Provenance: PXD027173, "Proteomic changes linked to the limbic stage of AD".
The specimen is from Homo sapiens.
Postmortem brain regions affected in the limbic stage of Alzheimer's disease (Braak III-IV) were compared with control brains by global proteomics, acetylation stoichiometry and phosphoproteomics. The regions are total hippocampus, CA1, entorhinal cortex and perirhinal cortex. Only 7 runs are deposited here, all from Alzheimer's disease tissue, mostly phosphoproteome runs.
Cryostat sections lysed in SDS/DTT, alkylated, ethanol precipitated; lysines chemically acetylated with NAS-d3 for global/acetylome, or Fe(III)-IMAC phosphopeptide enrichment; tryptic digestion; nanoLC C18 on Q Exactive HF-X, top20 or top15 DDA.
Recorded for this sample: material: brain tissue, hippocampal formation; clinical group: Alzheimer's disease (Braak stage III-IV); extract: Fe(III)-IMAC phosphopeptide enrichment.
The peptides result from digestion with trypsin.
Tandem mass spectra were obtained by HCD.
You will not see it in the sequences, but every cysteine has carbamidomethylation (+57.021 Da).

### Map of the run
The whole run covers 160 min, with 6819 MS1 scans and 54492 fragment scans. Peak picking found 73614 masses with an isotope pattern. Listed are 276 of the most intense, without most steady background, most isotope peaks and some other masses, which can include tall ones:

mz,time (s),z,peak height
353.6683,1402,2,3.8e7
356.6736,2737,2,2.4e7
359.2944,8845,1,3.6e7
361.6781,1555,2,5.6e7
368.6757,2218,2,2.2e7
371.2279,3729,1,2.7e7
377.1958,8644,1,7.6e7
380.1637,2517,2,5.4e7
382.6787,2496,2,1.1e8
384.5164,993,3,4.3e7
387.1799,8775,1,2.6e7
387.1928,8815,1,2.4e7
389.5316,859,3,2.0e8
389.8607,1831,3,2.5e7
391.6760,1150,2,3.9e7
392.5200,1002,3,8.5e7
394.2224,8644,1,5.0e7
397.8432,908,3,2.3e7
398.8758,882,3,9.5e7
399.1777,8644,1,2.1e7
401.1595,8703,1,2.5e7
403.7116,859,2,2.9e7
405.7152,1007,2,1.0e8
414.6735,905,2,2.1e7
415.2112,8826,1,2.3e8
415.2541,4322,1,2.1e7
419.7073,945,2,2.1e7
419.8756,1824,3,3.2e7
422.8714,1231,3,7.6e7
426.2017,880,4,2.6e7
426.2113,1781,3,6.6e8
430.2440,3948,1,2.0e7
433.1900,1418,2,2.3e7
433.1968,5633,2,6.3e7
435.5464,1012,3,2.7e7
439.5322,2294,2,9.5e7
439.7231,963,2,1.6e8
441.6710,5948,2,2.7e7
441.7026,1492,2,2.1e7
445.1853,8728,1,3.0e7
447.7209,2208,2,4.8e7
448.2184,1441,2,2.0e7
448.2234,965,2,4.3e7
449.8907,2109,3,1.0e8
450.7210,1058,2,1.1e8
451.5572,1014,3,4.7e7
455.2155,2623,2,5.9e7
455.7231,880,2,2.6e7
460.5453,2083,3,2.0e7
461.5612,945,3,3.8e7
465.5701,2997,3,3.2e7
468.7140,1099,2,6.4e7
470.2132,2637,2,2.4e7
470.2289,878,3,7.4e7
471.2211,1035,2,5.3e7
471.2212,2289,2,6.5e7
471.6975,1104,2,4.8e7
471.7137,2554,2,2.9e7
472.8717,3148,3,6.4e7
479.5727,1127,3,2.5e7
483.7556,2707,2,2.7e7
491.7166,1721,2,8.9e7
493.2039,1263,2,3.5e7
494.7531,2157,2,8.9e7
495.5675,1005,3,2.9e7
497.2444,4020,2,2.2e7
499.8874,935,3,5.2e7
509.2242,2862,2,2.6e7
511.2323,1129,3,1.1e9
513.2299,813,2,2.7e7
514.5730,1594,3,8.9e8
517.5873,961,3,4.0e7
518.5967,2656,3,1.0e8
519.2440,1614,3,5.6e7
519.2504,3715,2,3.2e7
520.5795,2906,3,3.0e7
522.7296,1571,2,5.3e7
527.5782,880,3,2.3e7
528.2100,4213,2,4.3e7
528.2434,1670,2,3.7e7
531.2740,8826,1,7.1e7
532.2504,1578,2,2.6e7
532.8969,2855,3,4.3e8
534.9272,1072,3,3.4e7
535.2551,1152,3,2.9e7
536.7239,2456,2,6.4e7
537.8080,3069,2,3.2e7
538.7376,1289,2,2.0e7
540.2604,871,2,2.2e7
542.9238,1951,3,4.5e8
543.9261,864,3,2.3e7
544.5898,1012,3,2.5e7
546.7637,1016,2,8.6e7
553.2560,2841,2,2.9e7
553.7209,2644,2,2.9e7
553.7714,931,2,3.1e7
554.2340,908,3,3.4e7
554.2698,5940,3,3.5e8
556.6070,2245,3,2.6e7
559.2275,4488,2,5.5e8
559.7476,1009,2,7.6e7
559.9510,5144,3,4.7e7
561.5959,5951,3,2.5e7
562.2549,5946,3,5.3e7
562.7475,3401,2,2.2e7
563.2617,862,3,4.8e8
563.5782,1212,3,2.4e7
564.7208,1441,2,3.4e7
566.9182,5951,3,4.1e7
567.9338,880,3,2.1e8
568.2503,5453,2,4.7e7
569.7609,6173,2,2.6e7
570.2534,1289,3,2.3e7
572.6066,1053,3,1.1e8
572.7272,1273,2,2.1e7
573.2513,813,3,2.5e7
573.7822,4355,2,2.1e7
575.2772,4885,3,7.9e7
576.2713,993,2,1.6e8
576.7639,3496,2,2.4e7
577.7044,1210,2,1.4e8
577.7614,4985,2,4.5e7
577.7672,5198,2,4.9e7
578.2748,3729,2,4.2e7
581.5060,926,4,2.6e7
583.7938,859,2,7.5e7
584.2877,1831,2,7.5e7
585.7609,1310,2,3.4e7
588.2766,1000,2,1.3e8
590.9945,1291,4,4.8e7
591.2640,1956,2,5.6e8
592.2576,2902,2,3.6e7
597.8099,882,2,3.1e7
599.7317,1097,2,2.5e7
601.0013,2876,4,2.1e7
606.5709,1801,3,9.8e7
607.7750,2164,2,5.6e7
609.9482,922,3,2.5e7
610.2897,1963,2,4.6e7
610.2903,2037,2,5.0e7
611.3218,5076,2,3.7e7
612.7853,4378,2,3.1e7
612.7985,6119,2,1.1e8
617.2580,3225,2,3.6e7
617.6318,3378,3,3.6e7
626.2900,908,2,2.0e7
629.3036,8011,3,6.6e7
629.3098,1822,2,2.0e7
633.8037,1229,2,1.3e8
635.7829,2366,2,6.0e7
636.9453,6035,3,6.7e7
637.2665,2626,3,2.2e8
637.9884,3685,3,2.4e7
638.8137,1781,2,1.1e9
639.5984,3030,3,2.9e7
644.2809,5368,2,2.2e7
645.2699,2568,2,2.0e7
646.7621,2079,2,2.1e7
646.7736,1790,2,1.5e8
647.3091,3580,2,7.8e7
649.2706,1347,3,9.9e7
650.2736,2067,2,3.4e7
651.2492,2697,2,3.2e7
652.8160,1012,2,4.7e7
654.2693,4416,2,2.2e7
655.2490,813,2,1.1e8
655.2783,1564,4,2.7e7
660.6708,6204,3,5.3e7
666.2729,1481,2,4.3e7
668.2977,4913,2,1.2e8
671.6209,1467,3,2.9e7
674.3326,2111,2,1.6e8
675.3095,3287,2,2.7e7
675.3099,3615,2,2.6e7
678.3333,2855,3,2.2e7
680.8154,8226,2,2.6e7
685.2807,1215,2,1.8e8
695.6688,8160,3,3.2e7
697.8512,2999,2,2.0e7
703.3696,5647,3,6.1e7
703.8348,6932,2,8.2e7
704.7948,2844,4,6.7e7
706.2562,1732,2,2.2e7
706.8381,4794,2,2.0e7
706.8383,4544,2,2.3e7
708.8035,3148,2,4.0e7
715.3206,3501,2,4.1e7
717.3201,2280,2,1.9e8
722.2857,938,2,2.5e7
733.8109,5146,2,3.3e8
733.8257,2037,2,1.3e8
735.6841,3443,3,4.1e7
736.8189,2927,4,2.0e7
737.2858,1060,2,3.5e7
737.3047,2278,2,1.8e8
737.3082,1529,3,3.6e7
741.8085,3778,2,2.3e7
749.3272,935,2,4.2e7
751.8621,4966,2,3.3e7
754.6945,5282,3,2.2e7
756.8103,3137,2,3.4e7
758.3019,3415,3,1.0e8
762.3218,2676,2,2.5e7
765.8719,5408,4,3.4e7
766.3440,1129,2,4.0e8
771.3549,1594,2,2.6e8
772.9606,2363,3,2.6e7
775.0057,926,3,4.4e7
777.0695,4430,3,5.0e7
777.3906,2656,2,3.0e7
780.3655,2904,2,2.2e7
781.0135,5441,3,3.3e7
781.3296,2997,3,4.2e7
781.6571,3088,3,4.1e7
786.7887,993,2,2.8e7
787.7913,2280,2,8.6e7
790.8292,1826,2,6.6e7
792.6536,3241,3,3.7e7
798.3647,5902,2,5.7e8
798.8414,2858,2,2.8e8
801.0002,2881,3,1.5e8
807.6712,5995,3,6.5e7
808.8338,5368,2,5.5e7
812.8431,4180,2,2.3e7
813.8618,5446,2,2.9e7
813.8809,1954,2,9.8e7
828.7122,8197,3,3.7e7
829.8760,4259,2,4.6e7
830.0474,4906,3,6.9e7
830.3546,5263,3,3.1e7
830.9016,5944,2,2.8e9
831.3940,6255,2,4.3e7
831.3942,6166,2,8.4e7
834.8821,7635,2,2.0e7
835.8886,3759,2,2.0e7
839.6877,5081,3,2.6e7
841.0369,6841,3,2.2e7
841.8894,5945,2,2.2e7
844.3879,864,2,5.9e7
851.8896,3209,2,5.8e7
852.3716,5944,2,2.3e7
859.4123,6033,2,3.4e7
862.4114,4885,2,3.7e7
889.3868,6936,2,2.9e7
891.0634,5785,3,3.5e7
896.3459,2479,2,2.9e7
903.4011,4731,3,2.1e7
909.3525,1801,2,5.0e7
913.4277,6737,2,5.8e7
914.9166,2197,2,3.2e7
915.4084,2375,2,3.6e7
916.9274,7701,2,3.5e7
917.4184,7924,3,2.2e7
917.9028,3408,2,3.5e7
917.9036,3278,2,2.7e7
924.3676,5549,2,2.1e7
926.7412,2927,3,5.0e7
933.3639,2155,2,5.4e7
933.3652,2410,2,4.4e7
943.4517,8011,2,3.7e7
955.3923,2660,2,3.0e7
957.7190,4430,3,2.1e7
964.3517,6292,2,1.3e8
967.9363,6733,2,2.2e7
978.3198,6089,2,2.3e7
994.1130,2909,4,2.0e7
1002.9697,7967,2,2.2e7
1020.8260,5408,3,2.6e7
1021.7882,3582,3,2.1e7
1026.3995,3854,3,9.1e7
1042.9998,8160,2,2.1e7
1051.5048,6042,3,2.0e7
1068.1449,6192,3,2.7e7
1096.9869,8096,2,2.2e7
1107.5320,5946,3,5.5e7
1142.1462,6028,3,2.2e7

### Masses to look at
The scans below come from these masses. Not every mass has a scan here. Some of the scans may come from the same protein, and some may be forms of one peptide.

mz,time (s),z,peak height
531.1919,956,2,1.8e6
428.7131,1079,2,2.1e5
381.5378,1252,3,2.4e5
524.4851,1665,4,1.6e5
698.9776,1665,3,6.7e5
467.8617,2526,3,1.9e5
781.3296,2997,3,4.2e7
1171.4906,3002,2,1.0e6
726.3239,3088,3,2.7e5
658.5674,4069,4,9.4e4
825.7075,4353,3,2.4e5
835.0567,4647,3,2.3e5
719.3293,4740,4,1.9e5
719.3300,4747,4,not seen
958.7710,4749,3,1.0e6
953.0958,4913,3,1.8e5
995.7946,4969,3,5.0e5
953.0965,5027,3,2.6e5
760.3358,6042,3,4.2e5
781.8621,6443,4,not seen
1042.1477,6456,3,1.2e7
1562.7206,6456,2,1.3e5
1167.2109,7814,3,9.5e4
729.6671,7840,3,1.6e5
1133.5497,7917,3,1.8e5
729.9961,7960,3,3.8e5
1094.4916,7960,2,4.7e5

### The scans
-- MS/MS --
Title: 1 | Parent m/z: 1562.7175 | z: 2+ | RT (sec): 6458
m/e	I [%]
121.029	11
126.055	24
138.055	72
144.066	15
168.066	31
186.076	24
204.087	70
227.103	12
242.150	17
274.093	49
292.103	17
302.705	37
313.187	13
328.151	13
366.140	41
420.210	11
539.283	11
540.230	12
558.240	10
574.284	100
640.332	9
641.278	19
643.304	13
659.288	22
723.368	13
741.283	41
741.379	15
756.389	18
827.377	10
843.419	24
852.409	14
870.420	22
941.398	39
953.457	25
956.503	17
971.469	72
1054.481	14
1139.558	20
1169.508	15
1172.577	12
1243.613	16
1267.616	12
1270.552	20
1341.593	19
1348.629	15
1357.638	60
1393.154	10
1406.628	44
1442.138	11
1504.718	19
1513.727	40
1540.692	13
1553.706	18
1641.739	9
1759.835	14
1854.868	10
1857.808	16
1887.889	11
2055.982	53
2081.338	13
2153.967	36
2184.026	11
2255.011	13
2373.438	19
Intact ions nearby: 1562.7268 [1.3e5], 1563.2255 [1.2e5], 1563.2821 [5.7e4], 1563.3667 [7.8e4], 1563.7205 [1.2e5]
Fragment assignments:
227.103	int. PE
242.150	b3
313.187	b4
328.151	int. PET
420.210	y4
539.283	b6
558.240	int. PETTE
574.284	y6
640.332	b7
643.304	y7-H3PO4
659.288	int. PETTET
723.368	b8-H2O
741.283	y7
741.379	b8
756.389	y8-H3PO4
843.419	y9-H3PO4
852.409	b9-H2O
870.420	b9
941.398	y9
953.457	b10-H2O
956.503	y10-H3PO4
971.469	b10
1054.481	y10
1139.558	b12
1169.508	y11
1172.577	y12-H3PO4
1243.613	y13-H3PO4
1267.616	b14
1270.552	y12
1341.593	y13
1357.638	y28-H3PO4 2+
1393.154	y29-H3PO4 2+
1406.628	y28 2+
1442.138	y29 2+
1513.727	parent-H3PO4 2+
1540.692	y15
1553.706	parent-H2O 2+
1641.739	y16
1759.835	y18-H3PO4
1854.868	b20
1857.808	y18
1887.889	y20-H3PO4
2055.982	y22-H3PO4
2153.967	y22
2184.026	b23
2255.011	y23
Interpretation: AGLAPETTETPAGASETAQATDLSLS(+79.97)PGGESK
Confidence: very strong
Not ruled out: none

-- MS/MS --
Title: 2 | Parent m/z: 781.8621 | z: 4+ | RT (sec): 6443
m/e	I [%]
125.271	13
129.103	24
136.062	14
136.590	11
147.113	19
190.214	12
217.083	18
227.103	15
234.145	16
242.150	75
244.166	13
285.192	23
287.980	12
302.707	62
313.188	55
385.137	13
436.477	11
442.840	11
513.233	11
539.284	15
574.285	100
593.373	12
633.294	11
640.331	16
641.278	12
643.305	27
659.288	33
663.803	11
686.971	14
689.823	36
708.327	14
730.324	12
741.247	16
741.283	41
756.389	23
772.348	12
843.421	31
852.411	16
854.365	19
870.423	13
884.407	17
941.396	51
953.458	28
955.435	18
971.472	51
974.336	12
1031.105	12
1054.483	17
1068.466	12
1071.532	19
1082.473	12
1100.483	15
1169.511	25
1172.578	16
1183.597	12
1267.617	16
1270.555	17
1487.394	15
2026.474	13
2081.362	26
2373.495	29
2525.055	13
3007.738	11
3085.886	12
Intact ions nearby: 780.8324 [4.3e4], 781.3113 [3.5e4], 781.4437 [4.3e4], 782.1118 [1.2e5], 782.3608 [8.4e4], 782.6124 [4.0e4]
Same neutral mass as scan 1, in a different charge state and at about the same time. Shared peaks include that scan's b10, b14, y6, y7, y9, y10, y11 and y12.
Fragment assignments:
129.103	y1-H2O
147.113	y1
217.083	int. SE
227.103	int. PE
234.145	y2
242.150	b3
285.192	a4
313.188	b4
513.233	int. PAGASE
539.284	b6
574.285	y6
640.331	b7
643.305	y7-H3PO4
659.288	int. PETTET
741.283	y7
756.389	y8-H3PO4
843.421	y9-H3PO4
852.411	b9-H2O
854.365	y8
870.423	b9
941.396	y9
953.458	b10-H2O
971.472	b10
1054.483	y10
1071.532	y11-H3PO4
1169.511	y11
1172.578	y12-H3PO4
1267.617	b14
1270.555	y12
Interpretation: AGLAPETTETPAGASETAQATDLSLS(+79.97)PGGESK
Confidence: very strong
Not ruled out: none

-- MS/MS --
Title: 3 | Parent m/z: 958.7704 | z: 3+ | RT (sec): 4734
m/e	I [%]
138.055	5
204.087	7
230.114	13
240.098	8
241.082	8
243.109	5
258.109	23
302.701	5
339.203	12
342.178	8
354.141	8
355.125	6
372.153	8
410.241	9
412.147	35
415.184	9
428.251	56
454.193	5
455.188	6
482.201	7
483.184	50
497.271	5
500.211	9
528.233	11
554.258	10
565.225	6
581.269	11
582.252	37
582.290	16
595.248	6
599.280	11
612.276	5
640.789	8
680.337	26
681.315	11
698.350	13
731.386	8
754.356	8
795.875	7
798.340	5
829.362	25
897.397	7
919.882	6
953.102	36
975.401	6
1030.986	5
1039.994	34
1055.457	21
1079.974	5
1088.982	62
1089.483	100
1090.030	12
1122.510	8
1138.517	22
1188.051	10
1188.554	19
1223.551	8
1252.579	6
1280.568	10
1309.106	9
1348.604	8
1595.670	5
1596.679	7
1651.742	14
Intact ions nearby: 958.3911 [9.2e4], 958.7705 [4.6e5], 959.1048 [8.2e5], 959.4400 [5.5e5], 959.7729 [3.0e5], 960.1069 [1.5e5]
Fragment assignments:
230.114	a2
240.098	b2-H2O
241.082	b2-NH3
243.109	int. NGA
258.109	b2
339.203	int. PLQ
342.178	int. NGAV
354.141	b3-H2O
355.125	b3-NH3
372.153	b3
410.241	y4-H2O
412.147	b4-NH3
415.184	y7 2+
428.251	y4
482.201	b5-H2O
483.184	b5-NH3
497.271	y5-H3PO4
500.211	b5
528.233	y9 2+
581.269	b6-H2O
582.252	b6-NH3
582.290	int. PLQAGD
595.248	y5
599.280	b6
612.276	y11 2+
640.789	y12 2+
680.337	b7-H2O
681.315	b7-NH3
698.350	b7
731.386	y7-H3PO4
798.340	y15 2+
829.362	y7
919.882	y18 2+
953.102	parent-NH3 3+
975.401	y19-NH3 2+
1039.994	y21-H3PO4 2+
1055.457	y9
1079.974	y21-H2O 2+
1088.982	y21 2+
1089.483	y21 2+ 13C
1138.517	y22 2+
1188.051	y23 2+
1188.554	y23 2+ 13C
1223.551	y11
1280.568	y12
1309.106	y26 2+
1595.670	y15
1596.679	y15 13C
1651.742	b17
Interpretation: QENGAVVPLQAGDGEEGPAPEPHS(+79.97)PPSK
Confidence: strong
Not ruled out: none

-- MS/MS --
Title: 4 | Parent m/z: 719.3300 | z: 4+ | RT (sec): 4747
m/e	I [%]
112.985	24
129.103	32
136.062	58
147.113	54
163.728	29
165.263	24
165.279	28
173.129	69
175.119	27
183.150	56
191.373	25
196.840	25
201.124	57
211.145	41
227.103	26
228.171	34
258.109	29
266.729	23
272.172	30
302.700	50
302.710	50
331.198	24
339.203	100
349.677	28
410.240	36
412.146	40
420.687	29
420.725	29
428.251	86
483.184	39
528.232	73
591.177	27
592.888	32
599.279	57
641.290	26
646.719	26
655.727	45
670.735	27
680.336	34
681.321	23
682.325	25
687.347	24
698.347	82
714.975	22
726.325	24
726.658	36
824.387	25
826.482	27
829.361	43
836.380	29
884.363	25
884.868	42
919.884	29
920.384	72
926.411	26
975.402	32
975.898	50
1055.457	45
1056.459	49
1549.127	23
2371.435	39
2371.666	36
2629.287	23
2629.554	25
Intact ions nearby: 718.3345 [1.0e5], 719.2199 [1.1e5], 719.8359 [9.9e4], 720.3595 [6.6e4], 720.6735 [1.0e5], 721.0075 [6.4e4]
The same neutral mass as scan 3, in a different charge state and at about the same time. Shared peaks include that scan's b2, b6, b7, y4, y7, y9, y9 2+ and y18 2+.
Fragment assignments:
129.103	y1-H2O
147.113	y1
258.109	b2
331.198	y3
339.203	int. PLQ
410.240	y4-H2O
412.146	b4-NH3
428.251	y4
483.184	b5-NH3
528.232	y9 2+
599.279	b6
680.336	b7-H2O
681.321	b7-NH3
698.347	b7
726.325	y21 3+
726.658	y21 3+ 13C
829.361	y7
884.363	y17 2+
884.868	y17 2+ 13C
919.884	y18 2+
975.402	y19-NH3 2+
975.898	y19-NH3 2+ 13C
1055.457	y9
1056.459	y9 13C
Interpretation: QENGAVVPLQAGDGEEGPAPEPHS(+79.97)PPSK
Confidence: strong
Not ruled out: none

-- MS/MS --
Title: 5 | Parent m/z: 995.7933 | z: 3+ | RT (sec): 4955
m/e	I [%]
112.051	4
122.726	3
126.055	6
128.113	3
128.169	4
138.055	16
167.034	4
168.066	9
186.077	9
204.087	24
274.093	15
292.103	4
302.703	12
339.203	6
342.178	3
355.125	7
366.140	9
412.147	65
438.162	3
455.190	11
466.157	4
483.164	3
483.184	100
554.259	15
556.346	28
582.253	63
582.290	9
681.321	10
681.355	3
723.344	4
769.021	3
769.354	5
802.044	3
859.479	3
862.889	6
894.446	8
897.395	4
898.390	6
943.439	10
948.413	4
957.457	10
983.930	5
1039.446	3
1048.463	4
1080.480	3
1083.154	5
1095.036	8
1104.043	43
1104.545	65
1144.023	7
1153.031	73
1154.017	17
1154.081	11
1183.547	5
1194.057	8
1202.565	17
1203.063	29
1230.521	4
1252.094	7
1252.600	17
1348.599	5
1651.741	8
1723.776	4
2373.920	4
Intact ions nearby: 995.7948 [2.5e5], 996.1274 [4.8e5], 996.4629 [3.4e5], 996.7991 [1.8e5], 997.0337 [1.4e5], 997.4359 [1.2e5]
Fragment assignments:
339.203	int. PLQ
342.178	int. NGAV
355.125	b3
412.147	b4
455.190	a5
466.157	b5-NH3
483.184	b5
554.259	a6
556.346	y5
582.253	b6
582.290	int. PLQAGD
681.321	b7
723.344	y6
769.354	y14 2+
859.479	y8-H3PO4
948.413	y18 2+
957.457	y8
983.930	y19 2+
1039.446	y20-NH3 2+
1104.043	y22-H3PO4 2+
1104.545	y22-H3PO4 2+ 13C
1144.023	y22-H2O 2+
1153.031	y22 2+
1183.547	y10
1194.057	y23-NH3 2+
1202.565	y23 2+
1203.063	y23 2+ 13C
1252.094	y24 2+
1252.600	y24 2+ 13C
1723.776	y16
Interpretation: (-17.03)-QENGAVVPLQAGDGEEGPAPEPHS(+79.97)PPSKK
Confidence: strong
Not ruled out: none

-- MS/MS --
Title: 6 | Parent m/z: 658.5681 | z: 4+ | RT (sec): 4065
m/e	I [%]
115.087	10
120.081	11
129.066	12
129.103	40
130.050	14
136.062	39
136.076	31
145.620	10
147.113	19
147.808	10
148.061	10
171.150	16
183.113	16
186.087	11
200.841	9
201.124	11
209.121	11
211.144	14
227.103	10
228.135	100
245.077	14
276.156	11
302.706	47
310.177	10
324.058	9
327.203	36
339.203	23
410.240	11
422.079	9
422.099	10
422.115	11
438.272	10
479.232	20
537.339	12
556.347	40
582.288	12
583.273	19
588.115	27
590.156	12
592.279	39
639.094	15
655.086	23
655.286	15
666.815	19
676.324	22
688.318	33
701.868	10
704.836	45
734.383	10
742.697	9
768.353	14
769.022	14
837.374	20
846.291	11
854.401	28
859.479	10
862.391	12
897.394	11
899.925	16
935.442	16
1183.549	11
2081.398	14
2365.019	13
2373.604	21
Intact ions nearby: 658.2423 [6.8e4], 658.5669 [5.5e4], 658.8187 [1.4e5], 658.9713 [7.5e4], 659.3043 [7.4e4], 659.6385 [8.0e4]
Compared with scan 5, this peptide measures about 354.11 Da lighter. The peaks in common include scan 5's y5 and y10. Moved by the same mass: that scan's b5 to 129.066 (b2 here), b6 to 228.135 (b3 here), b7 to 327.203 (b4 here).
Fragment assignments:
129.066	b2
129.103	y1-H2O
147.113	y1
228.135	b3
327.203	b4
339.203	int. PLQ
410.240	int. PLQA
438.272	int. VPLQ
479.232	y8 2+
537.339	b6
556.347	y5
582.288	int. PLQAGD
583.273	y10-H2O 2+
592.279	y10 2+
676.324	y12 2+
704.836	y13 2+
769.022	y22 3+
859.479	y8-H3PO4
862.391	y16 2+
1183.549	y10
Interpretation: GAVVPLQAGDGEEGPAPEPHS(+79.97)PPSKK
Confidence: strong
Not ruled out: none

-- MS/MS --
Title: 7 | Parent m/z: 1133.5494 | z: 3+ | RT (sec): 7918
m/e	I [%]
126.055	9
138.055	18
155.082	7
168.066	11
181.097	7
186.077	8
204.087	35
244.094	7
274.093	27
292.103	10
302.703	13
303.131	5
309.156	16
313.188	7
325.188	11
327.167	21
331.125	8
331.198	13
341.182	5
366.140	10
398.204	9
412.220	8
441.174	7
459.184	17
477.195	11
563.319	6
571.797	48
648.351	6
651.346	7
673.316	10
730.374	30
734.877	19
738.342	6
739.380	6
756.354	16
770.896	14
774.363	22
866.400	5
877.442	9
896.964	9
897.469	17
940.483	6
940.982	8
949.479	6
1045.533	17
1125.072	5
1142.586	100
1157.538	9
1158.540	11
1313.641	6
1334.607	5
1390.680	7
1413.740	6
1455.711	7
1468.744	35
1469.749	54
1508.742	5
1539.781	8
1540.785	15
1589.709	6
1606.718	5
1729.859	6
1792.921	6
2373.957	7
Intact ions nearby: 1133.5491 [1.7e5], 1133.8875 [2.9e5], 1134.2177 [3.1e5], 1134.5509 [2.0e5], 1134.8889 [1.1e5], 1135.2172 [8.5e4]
Fragment assignments:
155.082	int. PG
244.094	b3-H2O
303.131	int. SSQ
309.156	int. PTQ-H2O
313.188	y3-H2O
325.188	int. QPV
327.167	int. PTQ
331.125	b4-H2O
331.198	y3
341.182	int. SPGV
398.204	int. APTQ
412.220	int. SQPV
459.184	b5-H2O
477.195	b5
571.797	y11 2+
673.316	b7
730.374	y7
734.877	y14 2+
756.354	b8-H2O
774.363	b8
877.442	y8
896.964	y18 2+
897.469	y18 2+ 13C
940.483	y19 2+
940.982	y19 2+ 13C
1045.533	y10
1142.586	y11
1468.744	y14
1469.749	y14 13C
1508.742	b15-H3PO4
1539.781	y15
1540.785	y15 13C
1606.718	b15
1792.921	y18
Interpretation: SSSSQPVTPVS(+79.97)PVWSPGVAPTQPPAFPTSNPSK
Confidence: strong
Not ruled out: none

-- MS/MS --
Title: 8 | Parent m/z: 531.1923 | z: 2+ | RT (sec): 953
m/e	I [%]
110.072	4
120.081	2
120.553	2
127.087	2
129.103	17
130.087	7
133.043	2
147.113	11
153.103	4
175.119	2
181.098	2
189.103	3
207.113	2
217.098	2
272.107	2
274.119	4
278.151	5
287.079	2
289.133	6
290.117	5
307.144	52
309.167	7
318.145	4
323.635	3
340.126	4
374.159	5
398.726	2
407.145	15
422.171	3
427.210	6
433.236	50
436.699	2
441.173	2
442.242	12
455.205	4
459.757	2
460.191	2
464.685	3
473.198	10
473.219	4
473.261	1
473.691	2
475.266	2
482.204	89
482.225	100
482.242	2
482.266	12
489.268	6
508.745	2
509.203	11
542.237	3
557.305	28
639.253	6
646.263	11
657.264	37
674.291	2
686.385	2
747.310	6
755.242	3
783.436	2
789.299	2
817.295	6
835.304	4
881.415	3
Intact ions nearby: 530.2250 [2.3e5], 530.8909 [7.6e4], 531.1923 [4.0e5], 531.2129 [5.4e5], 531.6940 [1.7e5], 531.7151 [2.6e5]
Fragment assignments:
110.072	H immonium
120.081	F immonium
129.103	y1-H2O
130.087	y1-NH3
133.043	C(cam) immonium
147.113	y1
217.098	b2-H3PO4
287.079	a2
289.133	y2-H2O
290.117	y2-NH3
307.144	y2
318.145	b3-H3PO4
323.635	y5 2+
340.126	int. HSD
374.159	y6 2+
422.171	y3
441.173	int. THSD
455.205	b4-H3PO4
482.204	parent-H3PO4 2+
509.203	y4
542.237	b5-H3PO4
646.263	y5
657.264	b6-H3PO4
747.310	y6
755.242	b6
817.295	b7-H3PO4
Interpretation: S(+79.97)FTHSDCK
Confidence: very strong
Not ruled out: none

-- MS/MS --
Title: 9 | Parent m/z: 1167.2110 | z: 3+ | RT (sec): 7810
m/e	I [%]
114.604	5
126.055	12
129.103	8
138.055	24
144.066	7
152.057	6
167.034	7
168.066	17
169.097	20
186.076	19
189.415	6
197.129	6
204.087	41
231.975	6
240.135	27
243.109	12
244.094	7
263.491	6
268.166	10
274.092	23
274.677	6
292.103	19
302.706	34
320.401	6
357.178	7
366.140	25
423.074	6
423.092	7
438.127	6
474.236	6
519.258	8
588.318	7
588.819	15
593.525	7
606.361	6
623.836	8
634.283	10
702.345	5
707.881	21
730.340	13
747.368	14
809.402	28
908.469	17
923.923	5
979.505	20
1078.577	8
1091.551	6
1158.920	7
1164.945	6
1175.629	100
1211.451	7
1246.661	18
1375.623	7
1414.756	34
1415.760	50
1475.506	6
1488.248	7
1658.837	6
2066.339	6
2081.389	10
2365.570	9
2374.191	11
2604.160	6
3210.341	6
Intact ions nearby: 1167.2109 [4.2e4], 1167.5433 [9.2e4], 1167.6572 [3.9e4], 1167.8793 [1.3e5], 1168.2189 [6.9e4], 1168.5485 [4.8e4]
Fragment assignments:
129.103	y1-H2O
240.135	int. PAA
243.109	b3
268.166	int. APV
357.178	int. LDQ
519.258	b5
588.318	y12 2+
623.836	y13 2+
634.283	b6
707.881	y15 2+
730.340	b7-NH3
747.368	b7
809.402	y8
908.469	y9
979.505	y10
1078.577	y11
1175.629	y12
1246.661	y13
1414.756	y15
1415.760	y15 13C
Interpretation: AGNLYDISEDNS(+79.97)LQELDQPAAPVAVTSNASTTK
Confidence: moderate
Not ruled out: AGNLYDIS(+79.97)EDNSLQELDQPAAPVAVTSNASTTK - very weak

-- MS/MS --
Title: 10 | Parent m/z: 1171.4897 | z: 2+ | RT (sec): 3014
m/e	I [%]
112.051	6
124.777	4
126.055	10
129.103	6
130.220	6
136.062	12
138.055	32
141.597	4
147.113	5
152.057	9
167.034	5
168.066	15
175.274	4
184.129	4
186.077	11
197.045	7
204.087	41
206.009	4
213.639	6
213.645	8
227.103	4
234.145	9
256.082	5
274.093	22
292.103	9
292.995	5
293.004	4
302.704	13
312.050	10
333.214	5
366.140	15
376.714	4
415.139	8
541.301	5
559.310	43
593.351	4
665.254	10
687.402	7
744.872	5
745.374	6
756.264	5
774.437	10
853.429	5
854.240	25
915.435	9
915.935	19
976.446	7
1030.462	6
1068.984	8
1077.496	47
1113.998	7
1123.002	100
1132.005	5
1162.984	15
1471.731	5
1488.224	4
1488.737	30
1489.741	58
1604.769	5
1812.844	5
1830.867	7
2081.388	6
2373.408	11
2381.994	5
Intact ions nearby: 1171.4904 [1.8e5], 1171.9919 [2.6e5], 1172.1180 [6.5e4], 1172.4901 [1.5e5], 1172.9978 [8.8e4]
Fragment assignments:
129.103	y1-H2O
147.113	y1
234.145	y2
333.214	y3
415.139	b4-H3PO4
541.301	y5-H2O
559.310	y5
687.402	y6
744.872	y13 2+
745.374	y13 2+ 13C
756.264	b7-H3PO4
774.437	y7
854.240	b7
915.435	y16 2+
915.935	y16 2+ 13C
1162.984	parent-NH3 2+
1488.737	y13
1812.844	y16-NH3
Interpretation: ANCS(+79.97)PEDPCQETVSKPEVSK
Confidence: strong
Not ruled out: none

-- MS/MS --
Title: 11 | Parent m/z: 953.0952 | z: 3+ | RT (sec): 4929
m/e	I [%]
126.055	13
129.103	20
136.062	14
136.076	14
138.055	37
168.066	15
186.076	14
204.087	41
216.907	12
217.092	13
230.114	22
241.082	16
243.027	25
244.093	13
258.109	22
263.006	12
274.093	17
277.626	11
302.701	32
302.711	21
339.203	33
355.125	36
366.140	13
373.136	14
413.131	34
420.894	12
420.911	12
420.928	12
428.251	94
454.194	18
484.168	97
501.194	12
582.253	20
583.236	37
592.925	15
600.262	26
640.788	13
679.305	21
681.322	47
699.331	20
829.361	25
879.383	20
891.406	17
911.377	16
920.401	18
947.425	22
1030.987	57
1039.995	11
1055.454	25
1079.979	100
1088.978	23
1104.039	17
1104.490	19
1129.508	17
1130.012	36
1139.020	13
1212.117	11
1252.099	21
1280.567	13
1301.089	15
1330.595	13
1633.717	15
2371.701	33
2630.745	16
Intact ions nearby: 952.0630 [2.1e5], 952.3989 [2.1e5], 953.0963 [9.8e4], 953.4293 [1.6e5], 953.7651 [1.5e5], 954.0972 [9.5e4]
Against scan 3, the neutral mass is about 17.03 Da lighter. The peaks in common include that scan's y4, y7, y9, y12, y12 2+ and y21 2+. Shifted by that mass: that scan's b2 to 241.082, b3 to 355.125, b6 to 582.253, b7 to 681.322.
Fragment assignments:
129.103	y1-H2O
241.082	b2
244.093	int. AGD
339.203	int. PLQ
355.125	b3
373.136	int. GEEG
428.251	y4
582.253	b6
640.788	y12 2+
681.322	b7
829.361	y7
911.377	y18-NH3 2+
947.425	parent-NH3 3+
1039.995	y21-H3PO4 2+
1055.454	y9
1079.979	y21-H2O 2+
1088.978	y21 2+
1129.508	y22-H2O 2+
1130.012	y22-NH3 2+
1280.567	y12
Interpretation: (-17.03)-QENGAVVPLQAGDGEEGPAPEPHS(+79.97)PPSK
Confidence: strong
Not ruled out: none

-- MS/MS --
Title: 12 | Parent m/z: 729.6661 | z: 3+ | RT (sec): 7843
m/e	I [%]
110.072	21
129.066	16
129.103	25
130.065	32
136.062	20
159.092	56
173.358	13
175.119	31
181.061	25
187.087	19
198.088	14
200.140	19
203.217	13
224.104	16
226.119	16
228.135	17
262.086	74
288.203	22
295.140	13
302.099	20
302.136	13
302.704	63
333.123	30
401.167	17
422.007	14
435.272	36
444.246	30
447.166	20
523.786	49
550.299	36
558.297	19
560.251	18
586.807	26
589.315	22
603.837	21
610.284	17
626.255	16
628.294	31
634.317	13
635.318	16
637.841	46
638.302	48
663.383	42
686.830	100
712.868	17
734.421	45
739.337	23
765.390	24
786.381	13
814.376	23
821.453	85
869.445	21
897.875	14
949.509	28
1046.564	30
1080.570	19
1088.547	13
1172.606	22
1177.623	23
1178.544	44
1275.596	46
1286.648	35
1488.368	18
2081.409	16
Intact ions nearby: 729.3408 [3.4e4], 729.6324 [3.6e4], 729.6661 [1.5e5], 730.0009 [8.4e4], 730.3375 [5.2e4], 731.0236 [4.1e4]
Fragment assignments:
175.119	y1
198.088	b2-CH4SO
262.086	b2
288.203	y2
333.123	b3
435.272	y3
447.166	b4
523.786	y9 2+
550.299	y4
558.297	y10-H3PO4 2+
560.251	b5
586.807	y11-H3PO4 2+
663.383	y5
734.421	y6
765.390	y15-H3PO4 2+
814.376	y15 2+
821.453	y7
949.509	y8
1046.564	y9
1172.606	y11-H3PO4
1286.648	y12-H3PO4
Interpretation: NM(+15.99)ANLSGVNGS(+79.97)PQSALDFIR
Confidence: very strong
Not ruled out: none

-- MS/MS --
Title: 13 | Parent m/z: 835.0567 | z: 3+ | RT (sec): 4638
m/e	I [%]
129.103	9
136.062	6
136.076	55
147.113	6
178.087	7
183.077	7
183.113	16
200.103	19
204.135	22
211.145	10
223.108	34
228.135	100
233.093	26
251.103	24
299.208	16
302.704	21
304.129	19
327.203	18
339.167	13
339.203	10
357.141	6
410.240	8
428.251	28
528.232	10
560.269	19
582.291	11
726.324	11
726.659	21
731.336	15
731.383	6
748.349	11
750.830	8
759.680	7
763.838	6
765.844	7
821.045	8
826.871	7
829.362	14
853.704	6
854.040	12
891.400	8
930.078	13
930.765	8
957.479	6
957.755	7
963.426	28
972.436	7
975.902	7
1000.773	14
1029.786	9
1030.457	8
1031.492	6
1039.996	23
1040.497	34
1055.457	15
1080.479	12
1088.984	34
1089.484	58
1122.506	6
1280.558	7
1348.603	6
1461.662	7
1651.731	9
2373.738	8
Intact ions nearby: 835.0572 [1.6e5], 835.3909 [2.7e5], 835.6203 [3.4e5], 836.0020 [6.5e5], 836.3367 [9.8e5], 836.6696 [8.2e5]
Against scan 6, this peptide measures about 128.10 Da lighter. The peaks in common include that scan's b3, b4 and y1. Moved by the same mass, divided by the ion's charge: scan 6's y5 to 428.251 (y4 here), y10 to 1055.457 (y9 here), y10 2+ to 528.232 (y9 2+ here).
Fragment assignments:
129.103	y1-H2O
147.113	y1
228.135	b3
299.208	a4
327.203	b4
339.203	int. PLQ
410.240	y4-H2O
428.251	y4
528.232	y9 2+
582.291	int. PLQAGD
731.383	y7-H3PO4
829.362	y7
957.479	y9-H3PO4
1039.996	y21-H3PO4 2+
1040.497	y21-H3PO4 2+ 13C
1055.457	y9
1080.479	y21-NH3 2+
1088.984	y21 2+
1089.484	y21 2+ 13C
1280.558	y12
Interpretation: GAVVPLQAGDGEEGPAPEPHS(+79.97)PPSK
Confidence: strong
Not ruled out: none

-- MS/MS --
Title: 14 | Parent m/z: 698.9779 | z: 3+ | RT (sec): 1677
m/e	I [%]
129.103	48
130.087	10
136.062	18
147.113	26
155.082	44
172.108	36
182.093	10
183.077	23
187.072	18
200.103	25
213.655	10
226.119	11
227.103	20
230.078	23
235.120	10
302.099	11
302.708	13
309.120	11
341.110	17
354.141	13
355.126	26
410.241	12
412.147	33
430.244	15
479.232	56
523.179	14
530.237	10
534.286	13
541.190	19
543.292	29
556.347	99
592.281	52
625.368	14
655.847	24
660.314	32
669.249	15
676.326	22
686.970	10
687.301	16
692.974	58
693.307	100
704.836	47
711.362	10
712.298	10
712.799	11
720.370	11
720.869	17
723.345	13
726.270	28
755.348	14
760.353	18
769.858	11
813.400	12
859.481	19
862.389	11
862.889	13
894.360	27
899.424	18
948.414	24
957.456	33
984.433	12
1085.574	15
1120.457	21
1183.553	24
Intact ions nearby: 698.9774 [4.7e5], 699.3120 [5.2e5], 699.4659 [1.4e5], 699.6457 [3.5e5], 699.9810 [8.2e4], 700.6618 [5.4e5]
Relative to scan 6, the neutral mass is about 536.33 Da lighter. Recurring here: that scan's y1, y5, y8 2+, y10, y10 2+, y12 2+, y13 2+ and y16 2+.
Fragment assignments:
129.103	y1-H2O
130.087	y1-NH3
147.113	y1
155.082	int. GP
172.108	a2
182.093	b2-H2O
183.077	b2-NH3
187.072	int. GE
200.103	b2
226.119	int. GPA
227.103	int. PE
230.078	int. GDG
235.120	int. PH
302.099	int. DGE
354.141	b4-H2O
355.126	b4-NH3
410.241	int. PPSK
412.147	b5-NH3
430.244	y8-H3PO4 2+
479.232	y8 2+
541.190	b6-NH3
543.292	y10-H3PO4 2+
556.347	y5
592.281	y10 2+
625.368	y6-H3PO4
655.847	y13-H3PO4 2+
669.249	b7-H2O
676.326	y12 2+
692.974	parent-H2O 3+
693.307	parent-NH3 3+
704.836	y13 2+
720.370	y14-H3PO4 2+
720.869	y14-H3PO4 2+ 13C
723.345	y6
726.270	b8-H2O
760.353	y14-H2O 2+
813.400	y16-H3PO4 2+
859.481	y8-H3PO4
862.389	y16 2+
862.889	y16 2+ 13C
894.360	b10-H2O
899.424	y18-H3PO4 2+
948.414	y18 2+
957.456	y8
1085.574	y10-H3PO4
1120.457	b12-H2O
1183.553	y10
Interpretation: QAGDGEEGPAPEPHS(+79.97)PPSKK
Confidence: very strong
Not ruled out: none

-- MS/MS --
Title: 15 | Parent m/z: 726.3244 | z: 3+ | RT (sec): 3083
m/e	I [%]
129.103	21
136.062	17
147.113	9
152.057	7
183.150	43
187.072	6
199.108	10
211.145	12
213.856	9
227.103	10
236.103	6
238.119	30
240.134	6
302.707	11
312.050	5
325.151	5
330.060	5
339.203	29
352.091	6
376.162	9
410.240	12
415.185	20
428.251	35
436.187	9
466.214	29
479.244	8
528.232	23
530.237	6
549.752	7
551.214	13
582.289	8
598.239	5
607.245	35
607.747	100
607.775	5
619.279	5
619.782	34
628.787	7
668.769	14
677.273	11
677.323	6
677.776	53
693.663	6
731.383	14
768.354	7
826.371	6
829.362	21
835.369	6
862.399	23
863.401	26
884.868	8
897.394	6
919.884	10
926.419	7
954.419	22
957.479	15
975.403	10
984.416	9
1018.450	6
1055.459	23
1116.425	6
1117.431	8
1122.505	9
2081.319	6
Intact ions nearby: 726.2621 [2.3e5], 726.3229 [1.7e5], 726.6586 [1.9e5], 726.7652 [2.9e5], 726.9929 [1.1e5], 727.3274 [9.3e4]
Compared with scan 13, this peptide measures about 326.20 Da lighter. Shared peaks include that scan's y1, y4, y7, y9 and y9 2+.
Fragment assignments:
129.103	y1-H2O
147.113	y1
183.150	a2
211.145	b2
339.203	b3
410.240	b4
415.185	y7 2+
428.251	y4
479.244	y9-H3PO4 2+
528.232	y9 2+
582.289	b6
693.663	parent-H3PO4 3+
731.383	y7-H3PO4
768.354	b8
826.371	b17-H3PO4 2+
829.362	y7
897.394	b9
919.884	y18 2+
926.419	a10
954.419	b10
957.479	y9-H3PO4
975.403	y19-NH3 2+
1055.459	y9
1122.505	b12
Interpretation: PLQAGDGEEGPAPEPHS(+79.97)PPSK
Confidence: very strong
Not ruled out: none

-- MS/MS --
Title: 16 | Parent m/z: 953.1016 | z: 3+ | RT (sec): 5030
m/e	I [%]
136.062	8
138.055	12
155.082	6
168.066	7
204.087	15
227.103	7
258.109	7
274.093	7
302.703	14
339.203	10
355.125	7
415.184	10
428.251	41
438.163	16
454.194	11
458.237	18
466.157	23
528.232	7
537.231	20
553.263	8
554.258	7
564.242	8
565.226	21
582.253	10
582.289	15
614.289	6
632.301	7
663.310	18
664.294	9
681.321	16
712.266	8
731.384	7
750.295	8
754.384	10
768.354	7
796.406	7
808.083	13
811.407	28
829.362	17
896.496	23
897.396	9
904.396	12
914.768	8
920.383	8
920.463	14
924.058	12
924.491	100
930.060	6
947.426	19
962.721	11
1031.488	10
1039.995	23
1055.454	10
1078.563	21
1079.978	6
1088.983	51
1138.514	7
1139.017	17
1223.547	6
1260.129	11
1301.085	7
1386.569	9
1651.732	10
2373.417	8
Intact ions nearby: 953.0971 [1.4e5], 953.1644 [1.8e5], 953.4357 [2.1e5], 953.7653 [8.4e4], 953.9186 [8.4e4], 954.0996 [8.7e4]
The same precursor as scan 11, but 2 min later. Shared peaks include that scan's b3, b6, b7, y4, y7, y9 and y21 2+.
Fragment assignments:
339.203	int. PLQ
355.125	b3
415.184	y7 2+
428.251	y4
466.157	b5-NH3
528.232	y9 2+
554.258	a6
564.242	b6-H2O
565.226	b6-NH3
582.253	b6
582.289	int. PLQAGD
663.310	b7-H2O
664.294	b7-NH3
681.321	b7
731.384	y7-H3PO4
829.362	y7
947.426	parent-NH3 3+
1039.995	y21-H3PO4 2+
1055.454	y9
1079.978	y21-H2O 2+
1088.983	y21 2+
1138.514	y22 2+
1139.017	y22 2+ 13C
1223.547	y11
Interpretation: (-17.03)-QENGAVVPLQAGDGEEGPAPEPHS(+79.97)PPSK
Confidence: strong
Not ruled out: none

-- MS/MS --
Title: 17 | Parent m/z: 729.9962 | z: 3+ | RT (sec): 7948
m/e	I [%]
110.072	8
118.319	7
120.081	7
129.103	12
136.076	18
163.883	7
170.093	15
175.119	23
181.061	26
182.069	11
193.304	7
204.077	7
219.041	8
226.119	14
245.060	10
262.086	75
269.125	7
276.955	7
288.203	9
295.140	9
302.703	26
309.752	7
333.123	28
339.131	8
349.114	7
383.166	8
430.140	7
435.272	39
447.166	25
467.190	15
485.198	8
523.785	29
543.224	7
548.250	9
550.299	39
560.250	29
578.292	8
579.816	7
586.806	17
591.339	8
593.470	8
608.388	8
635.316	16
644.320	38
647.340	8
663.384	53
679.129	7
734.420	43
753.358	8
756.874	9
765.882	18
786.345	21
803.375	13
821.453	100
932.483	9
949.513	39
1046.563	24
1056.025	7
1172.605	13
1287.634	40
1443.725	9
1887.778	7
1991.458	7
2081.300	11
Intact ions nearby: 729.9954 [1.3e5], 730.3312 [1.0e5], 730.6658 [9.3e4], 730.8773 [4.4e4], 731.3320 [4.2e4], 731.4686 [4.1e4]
Compared with scan 12, this peptide measures about 0.99 Da heavier. Recurring here: that scan's y3, y4, y5, y6, y7, y8, y9 and y9 2+.
Fragment assignments:
120.081	F immonium
175.119	y1
226.119	int. PQ
245.060	b2-NH3
262.086	b2
269.125	b3-CH4SO
288.203	y2
333.123	b3
383.166	b4-CH4SO
430.140	b4-NH3
435.272	y3
447.166	b4
523.785	y9 2+
543.224	b5-NH3
550.299	y4
560.250	b5
586.806	y11-H3PO4 2+
644.320	y12-H3PO4 2+
663.384	y5
734.420	y6
765.882	y15-H3PO4 2+
786.345	b8-NH3
803.375	b8
821.453	y7
932.483	y8-NH3
949.513	y8
1046.563	y9
1172.605	y11-H3PO4
1287.634	y12-H3PO4
1443.725	y14-H3PO4
Interpretation: NM(+15.99)ANLSGVN(+0.98)GS(+79.97)PQSALDFIR
Confidence: strong
Not ruled out: none

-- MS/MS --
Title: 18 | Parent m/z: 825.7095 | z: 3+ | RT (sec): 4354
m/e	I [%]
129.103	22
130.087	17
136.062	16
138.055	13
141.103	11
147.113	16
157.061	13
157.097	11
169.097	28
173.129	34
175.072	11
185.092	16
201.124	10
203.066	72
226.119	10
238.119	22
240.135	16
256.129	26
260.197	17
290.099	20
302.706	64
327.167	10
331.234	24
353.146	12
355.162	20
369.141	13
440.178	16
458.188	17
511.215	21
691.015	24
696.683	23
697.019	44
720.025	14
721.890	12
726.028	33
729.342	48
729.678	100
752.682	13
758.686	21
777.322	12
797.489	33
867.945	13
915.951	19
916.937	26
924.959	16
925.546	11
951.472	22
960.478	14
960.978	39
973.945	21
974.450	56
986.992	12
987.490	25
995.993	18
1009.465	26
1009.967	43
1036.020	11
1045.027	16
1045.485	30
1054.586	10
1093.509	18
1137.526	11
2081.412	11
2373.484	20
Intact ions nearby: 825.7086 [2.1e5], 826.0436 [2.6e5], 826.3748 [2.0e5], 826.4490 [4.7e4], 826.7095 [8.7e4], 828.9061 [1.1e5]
Fragment assignments:
129.103	y1-H2O
130.087	y1-NH3
147.113	y1
175.072	a2
203.066	b2
238.119	int. SPA-H2O
240.135	int. PAA
256.129	int. SPA
260.197	y2
290.099	b3
327.167	int. SPAA
331.234	y3
355.162	int. EQP
369.141	b4-H2O
440.178	b5-H2O
458.188	b5
511.215	b6-H2O
729.342	y20 3+
729.678	y20 3+ 13C
797.489	y7
924.959	y17-H3PO4 2+
925.546	y8
960.478	y18-H3PO4 2+
973.945	y17 2+
995.993	y19-H3PO4 2+
1009.465	y18 2+
1009.967	y18 2+ 13C
1054.586	y9
1093.509	y20 2+
Interpretation: SDSPAADSDASS(+79.97)LHEQPQQIAIK
Confidence: weak
Not ruled out: SDSPAADSDAS(+79.97)SLHEQPQQIAIK - very weak; SDSPAADS(+79.97)DASSLHEQPQQIAIK - very weak

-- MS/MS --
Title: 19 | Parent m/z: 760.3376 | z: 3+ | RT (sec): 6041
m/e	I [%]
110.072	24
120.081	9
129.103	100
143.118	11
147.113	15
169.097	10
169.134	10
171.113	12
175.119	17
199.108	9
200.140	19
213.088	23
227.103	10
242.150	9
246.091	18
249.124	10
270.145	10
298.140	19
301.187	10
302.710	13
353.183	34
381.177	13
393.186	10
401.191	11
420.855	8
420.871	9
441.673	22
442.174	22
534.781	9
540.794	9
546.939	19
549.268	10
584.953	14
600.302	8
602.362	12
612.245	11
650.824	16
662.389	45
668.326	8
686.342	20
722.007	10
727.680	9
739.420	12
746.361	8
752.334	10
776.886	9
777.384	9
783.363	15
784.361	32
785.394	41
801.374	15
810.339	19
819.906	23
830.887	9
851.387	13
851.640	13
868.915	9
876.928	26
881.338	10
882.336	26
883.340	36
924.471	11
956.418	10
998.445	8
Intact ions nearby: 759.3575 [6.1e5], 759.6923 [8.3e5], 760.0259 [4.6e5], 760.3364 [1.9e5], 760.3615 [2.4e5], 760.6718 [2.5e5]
Fragment assignments:
110.072	H immonium
175.119	y1
270.145	a3
298.140	b3
534.781	y9 2+
600.302	y10 2+
602.362	y5
612.245	b6-H3PO4
650.824	y11 2+
686.342	y12 2+
727.680	parent-H3PO4 3+
739.420	y6
776.886	y14-NH3 2+
777.384	y14-NH3 2+ 13C
785.394	y14 2+
810.339	b8-H3PO4
819.906	y15-H3PO4 2+
876.928	y16-H3PO4 2+
Interpretation: (-17.03)-QSVMNS(+79.97)PTATMNNTHSNILR
Confidence: very strong
Not ruled out: none

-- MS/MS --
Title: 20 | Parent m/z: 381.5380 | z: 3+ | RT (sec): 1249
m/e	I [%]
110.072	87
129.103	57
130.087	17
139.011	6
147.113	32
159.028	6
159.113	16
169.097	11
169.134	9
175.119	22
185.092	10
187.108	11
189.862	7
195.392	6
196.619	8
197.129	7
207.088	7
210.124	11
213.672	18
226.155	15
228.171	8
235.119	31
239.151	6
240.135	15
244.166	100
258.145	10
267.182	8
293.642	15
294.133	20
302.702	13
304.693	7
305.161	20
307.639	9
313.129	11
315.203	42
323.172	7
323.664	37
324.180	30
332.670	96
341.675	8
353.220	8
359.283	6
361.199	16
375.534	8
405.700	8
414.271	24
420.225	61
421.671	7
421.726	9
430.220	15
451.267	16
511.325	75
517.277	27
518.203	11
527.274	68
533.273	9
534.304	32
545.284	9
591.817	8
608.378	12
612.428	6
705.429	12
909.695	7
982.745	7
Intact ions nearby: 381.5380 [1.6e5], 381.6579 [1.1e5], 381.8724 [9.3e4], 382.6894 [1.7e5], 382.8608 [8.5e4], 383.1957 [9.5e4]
Fragment assignments:
129.103	y1-H2O
130.087	y1-NH3
147.113	y1
226.155	y2-H2O
239.151	b2-H2O
240.135	b2-NH3
244.166	y2
304.693	y6 2+
307.639	b5-H2O 2+
315.203	y3
353.220	y7 2+
375.534	parent-H2O 3+
405.700	b7-H2O 2+
414.271	y4
511.325	y5
518.203	b4-NH3
534.304	b5-H3PO4
608.378	y6
705.429	y7
Interpretation: QKT(+79.97)PPPVAPK
Confidence: very strong
Not ruled out: none

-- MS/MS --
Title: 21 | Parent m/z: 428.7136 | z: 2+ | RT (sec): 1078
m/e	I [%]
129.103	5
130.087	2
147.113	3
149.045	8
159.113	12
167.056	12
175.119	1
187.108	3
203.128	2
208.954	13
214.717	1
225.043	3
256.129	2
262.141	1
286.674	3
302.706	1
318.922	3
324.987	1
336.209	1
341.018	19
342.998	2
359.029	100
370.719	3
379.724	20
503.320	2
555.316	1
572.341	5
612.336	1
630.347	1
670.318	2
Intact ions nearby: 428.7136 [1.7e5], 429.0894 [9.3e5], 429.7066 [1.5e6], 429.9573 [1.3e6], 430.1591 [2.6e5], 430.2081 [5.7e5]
Fragment assignments:
129.103	y1-H2O
130.087	y1-NH3
147.113	y1
159.113	a2
187.108	b2
256.129	b3-H3PO4
262.141	y2
286.674	y5-H3PO4 2+
336.209	y6-H3PO4 2+
379.724	parent-H3PO4 2+
503.320	y4
572.341	y5-H3PO4
612.336	b6-H3PO4
670.318	y5
Interpretation: SVS(+79.97)LKDK
Confidence: very strong
Not ruled out: none

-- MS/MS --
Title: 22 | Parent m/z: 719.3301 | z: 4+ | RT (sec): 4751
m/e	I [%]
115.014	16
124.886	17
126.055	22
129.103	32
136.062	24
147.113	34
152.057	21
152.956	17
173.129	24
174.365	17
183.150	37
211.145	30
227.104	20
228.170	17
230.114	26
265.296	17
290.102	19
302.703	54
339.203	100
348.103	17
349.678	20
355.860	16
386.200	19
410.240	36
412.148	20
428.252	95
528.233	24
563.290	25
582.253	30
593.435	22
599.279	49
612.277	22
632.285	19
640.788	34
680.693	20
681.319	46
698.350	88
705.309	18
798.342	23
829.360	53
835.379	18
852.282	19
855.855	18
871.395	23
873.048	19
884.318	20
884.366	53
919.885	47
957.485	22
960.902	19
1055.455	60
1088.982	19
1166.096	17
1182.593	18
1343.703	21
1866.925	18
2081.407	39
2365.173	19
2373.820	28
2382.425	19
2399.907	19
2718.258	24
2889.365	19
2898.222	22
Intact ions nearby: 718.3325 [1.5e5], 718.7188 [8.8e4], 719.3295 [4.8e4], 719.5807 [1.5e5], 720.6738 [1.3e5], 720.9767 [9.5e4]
The same precursor as scan 4 and at about the same time. The peaks in common include scan 4's b7, y1, y4, y7, y9, y9 2+, y17 2+ and y18 2+.
Fragment assignments:
129.103	y1-H2O
147.113	y1
183.150	int. PL-CO
211.145	int. PL
227.104	int. PE
230.114	a2
339.203	int. PLQ
410.240	y4-H2O
412.148	b4-NH3
428.252	y4
528.233	y9 2+
563.290	y11-H3PO4 2+
582.253	b6-NH3
599.279	b6
612.277	y11 2+
640.788	y12 2+
681.319	b7-NH3
698.350	b7
705.309	y13 2+
798.342	y15 2+
829.360	y7
835.379	y17-H3PO4 2+
855.855	y16 2+
884.366	y17 2+
919.885	y18 2+
957.485	y9-H3PO4
1055.455	y9
1088.982	y21 2+
1182.593	y12-H3PO4
Interpretation: QENGAVVPLQAGDGEEGPAPEPHS(+79.97)PPSK
Confidence: moderate
Not ruled out: QENGAVVPLQAGDGEEGPAPEPHSPPS(+79.97)K - very weak

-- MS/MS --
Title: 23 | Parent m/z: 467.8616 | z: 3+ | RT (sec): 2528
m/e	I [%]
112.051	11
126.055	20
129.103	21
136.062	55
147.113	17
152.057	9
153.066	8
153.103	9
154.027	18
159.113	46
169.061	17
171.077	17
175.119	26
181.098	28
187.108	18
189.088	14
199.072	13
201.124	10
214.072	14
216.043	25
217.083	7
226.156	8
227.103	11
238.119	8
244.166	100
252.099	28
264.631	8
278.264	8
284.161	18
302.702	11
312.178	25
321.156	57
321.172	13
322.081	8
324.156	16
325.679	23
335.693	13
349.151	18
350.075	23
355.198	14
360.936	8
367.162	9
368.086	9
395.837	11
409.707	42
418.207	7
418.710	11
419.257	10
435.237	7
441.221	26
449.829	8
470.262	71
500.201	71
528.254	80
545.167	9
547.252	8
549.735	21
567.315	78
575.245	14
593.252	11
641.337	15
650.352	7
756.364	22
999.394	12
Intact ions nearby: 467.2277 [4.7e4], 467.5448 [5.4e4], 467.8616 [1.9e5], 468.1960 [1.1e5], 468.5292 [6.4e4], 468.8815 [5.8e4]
Fragment assignments:
175.119	y1
189.088	a2
199.072	b2-H2O
216.043	Y(ph) immonium
217.083	b2
264.631	y4 2+
312.178	y2
321.172	y5 2+
395.837	y9 3+
441.221	y3
500.201	y7 2+
528.254	y4
545.167	int. SVY(+79.97)D
549.735	y8 2+
593.252	y9 2+
641.337	y5
756.364	y6
999.394	y7
Interpretation: ESSVY(+79.97)DISEHR
Confidence: very strong
Not ruled out: none

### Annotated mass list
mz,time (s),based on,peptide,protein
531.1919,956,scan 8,S(+79.97)FTHSDCK,GRIN2B
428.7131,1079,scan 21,SVS(+79.97)LKDK,GRIN2B
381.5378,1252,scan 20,QKT(+79.97)PPPVAPK,SYNPO2 (or a close relative)
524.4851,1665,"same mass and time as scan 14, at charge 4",QAGDGEEGPAPEPHS(+79.97)PPSKK,PRRT2
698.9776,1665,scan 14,QAGDGEEGPAPEPHS(+79.97)PPSKK,PRRT2
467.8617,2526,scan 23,ESSVY(+79.97)DISEHR,GRIN2B
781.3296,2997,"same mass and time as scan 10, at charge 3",ANCS(+79.97)PEDPCQETVSKPEVSK,PRRT2
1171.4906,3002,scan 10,ANCS(+79.97)PEDPCQETVSKPEVSK,PRRT2
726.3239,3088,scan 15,PLQAGDGEEGPAPEPHS(+79.97)PPSK,PRRT2
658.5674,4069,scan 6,GAVVPLQAGDGEEGPAPEPHS(+79.97)PPSKK,PRRT2
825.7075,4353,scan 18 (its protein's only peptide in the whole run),SDSPAADSDASS(+79.97)LHEQPQQIAIK (site uncertain),MFAP3L (rests on one peptide)
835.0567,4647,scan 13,GAVVPLQAGDGEEGPAPEPHS(+79.97)PPSK,PRRT2
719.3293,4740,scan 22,QENGAVVPLQAGDGEEGPAPEPHS(+79.97)PPSK (site uncertain),PRRT2
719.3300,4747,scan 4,QENGAVVPLQAGDGEEGPAPEPHS(+79.97)PPSK,PRRT2
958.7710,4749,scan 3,QENGAVVPLQAGDGEEGPAPEPHS(+79.97)PPSK,PRRT2
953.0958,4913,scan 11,(-17.03)-QENGAVVPLQAGDGEEGPAPEPHS(+79.97)PPSK,PRRT2
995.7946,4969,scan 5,(-17.03)-QENGAVVPLQAGDGEEGPAPEPHS(+79.97)PPSKK,PRRT2
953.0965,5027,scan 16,(-17.03)-QENGAVVPLQAGDGEEGPAPEPHS(+79.97)PPSK,PRRT2
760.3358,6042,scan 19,(-17.03)-QSVMNS(+79.97)PTATMNNTHSNILR,GRIN2B
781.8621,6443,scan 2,AGLAPETTETPAGASETAQATDLSLS(+79.97)PGGESK,PRRT2
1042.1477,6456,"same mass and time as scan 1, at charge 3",AGLAPETTETPAGASETAQATDLSLS(+79.97)PGGESK,PRRT2
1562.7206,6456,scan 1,AGLAPETTETPAGASETAQATDLSLS(+79.97)PGGESK,PRRT2
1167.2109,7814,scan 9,AGNLYDISEDNS(+79.97)LQELDQPAAPVAVTSNASTTK (site uncertain),GRIN2B
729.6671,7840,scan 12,NM(+15.99)ANLSGVNGS(+79.97)PQSALDFIR,GRIN2B
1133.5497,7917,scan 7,SSSSQPVTPVS(+79.97)PVWSPGVAPTQPPAFPTSNPSK,SYNPO2 (or a close relative)
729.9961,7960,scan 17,NM(+15.99)ANLSGVN(+0.98)GS(+79.97)PQSALDFIR,GRIN2B
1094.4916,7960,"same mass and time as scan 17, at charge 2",NM(+15.99)ANLSGVN(+0.98)GS(+79.97)PQSALDFIR,GRIN2B

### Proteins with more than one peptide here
- Scans 1, 2, 3, 4, 5, 6, 10, 11, 13, 14, 15, 16 and 22: 8 peptides of Proline-rich transmembrane protein 2 (PRRT2, Q7Z6L0). These scans cover residues 65-116 and 179-207 of its 340 residues.
- Scans 7 and 20: 2 peptides of Isoform 2 of Synaptopodin-2 (SYNPO2, Q9UMS6-2). These scans cover residues 753-762 and 767-799 of its 1261 residues. Each could also come from a close relative.
- Scans 8, 9, 12, 17, 19, 21 and 23: 6 peptides of Glutamate receptor ionotropic, NMDA 2B (GRIN2B, Q13224). These scans cover residues 881-900, 907-926, 928-938, 940-947, 1248-1280 and 1321-1327 of its 1484 residues.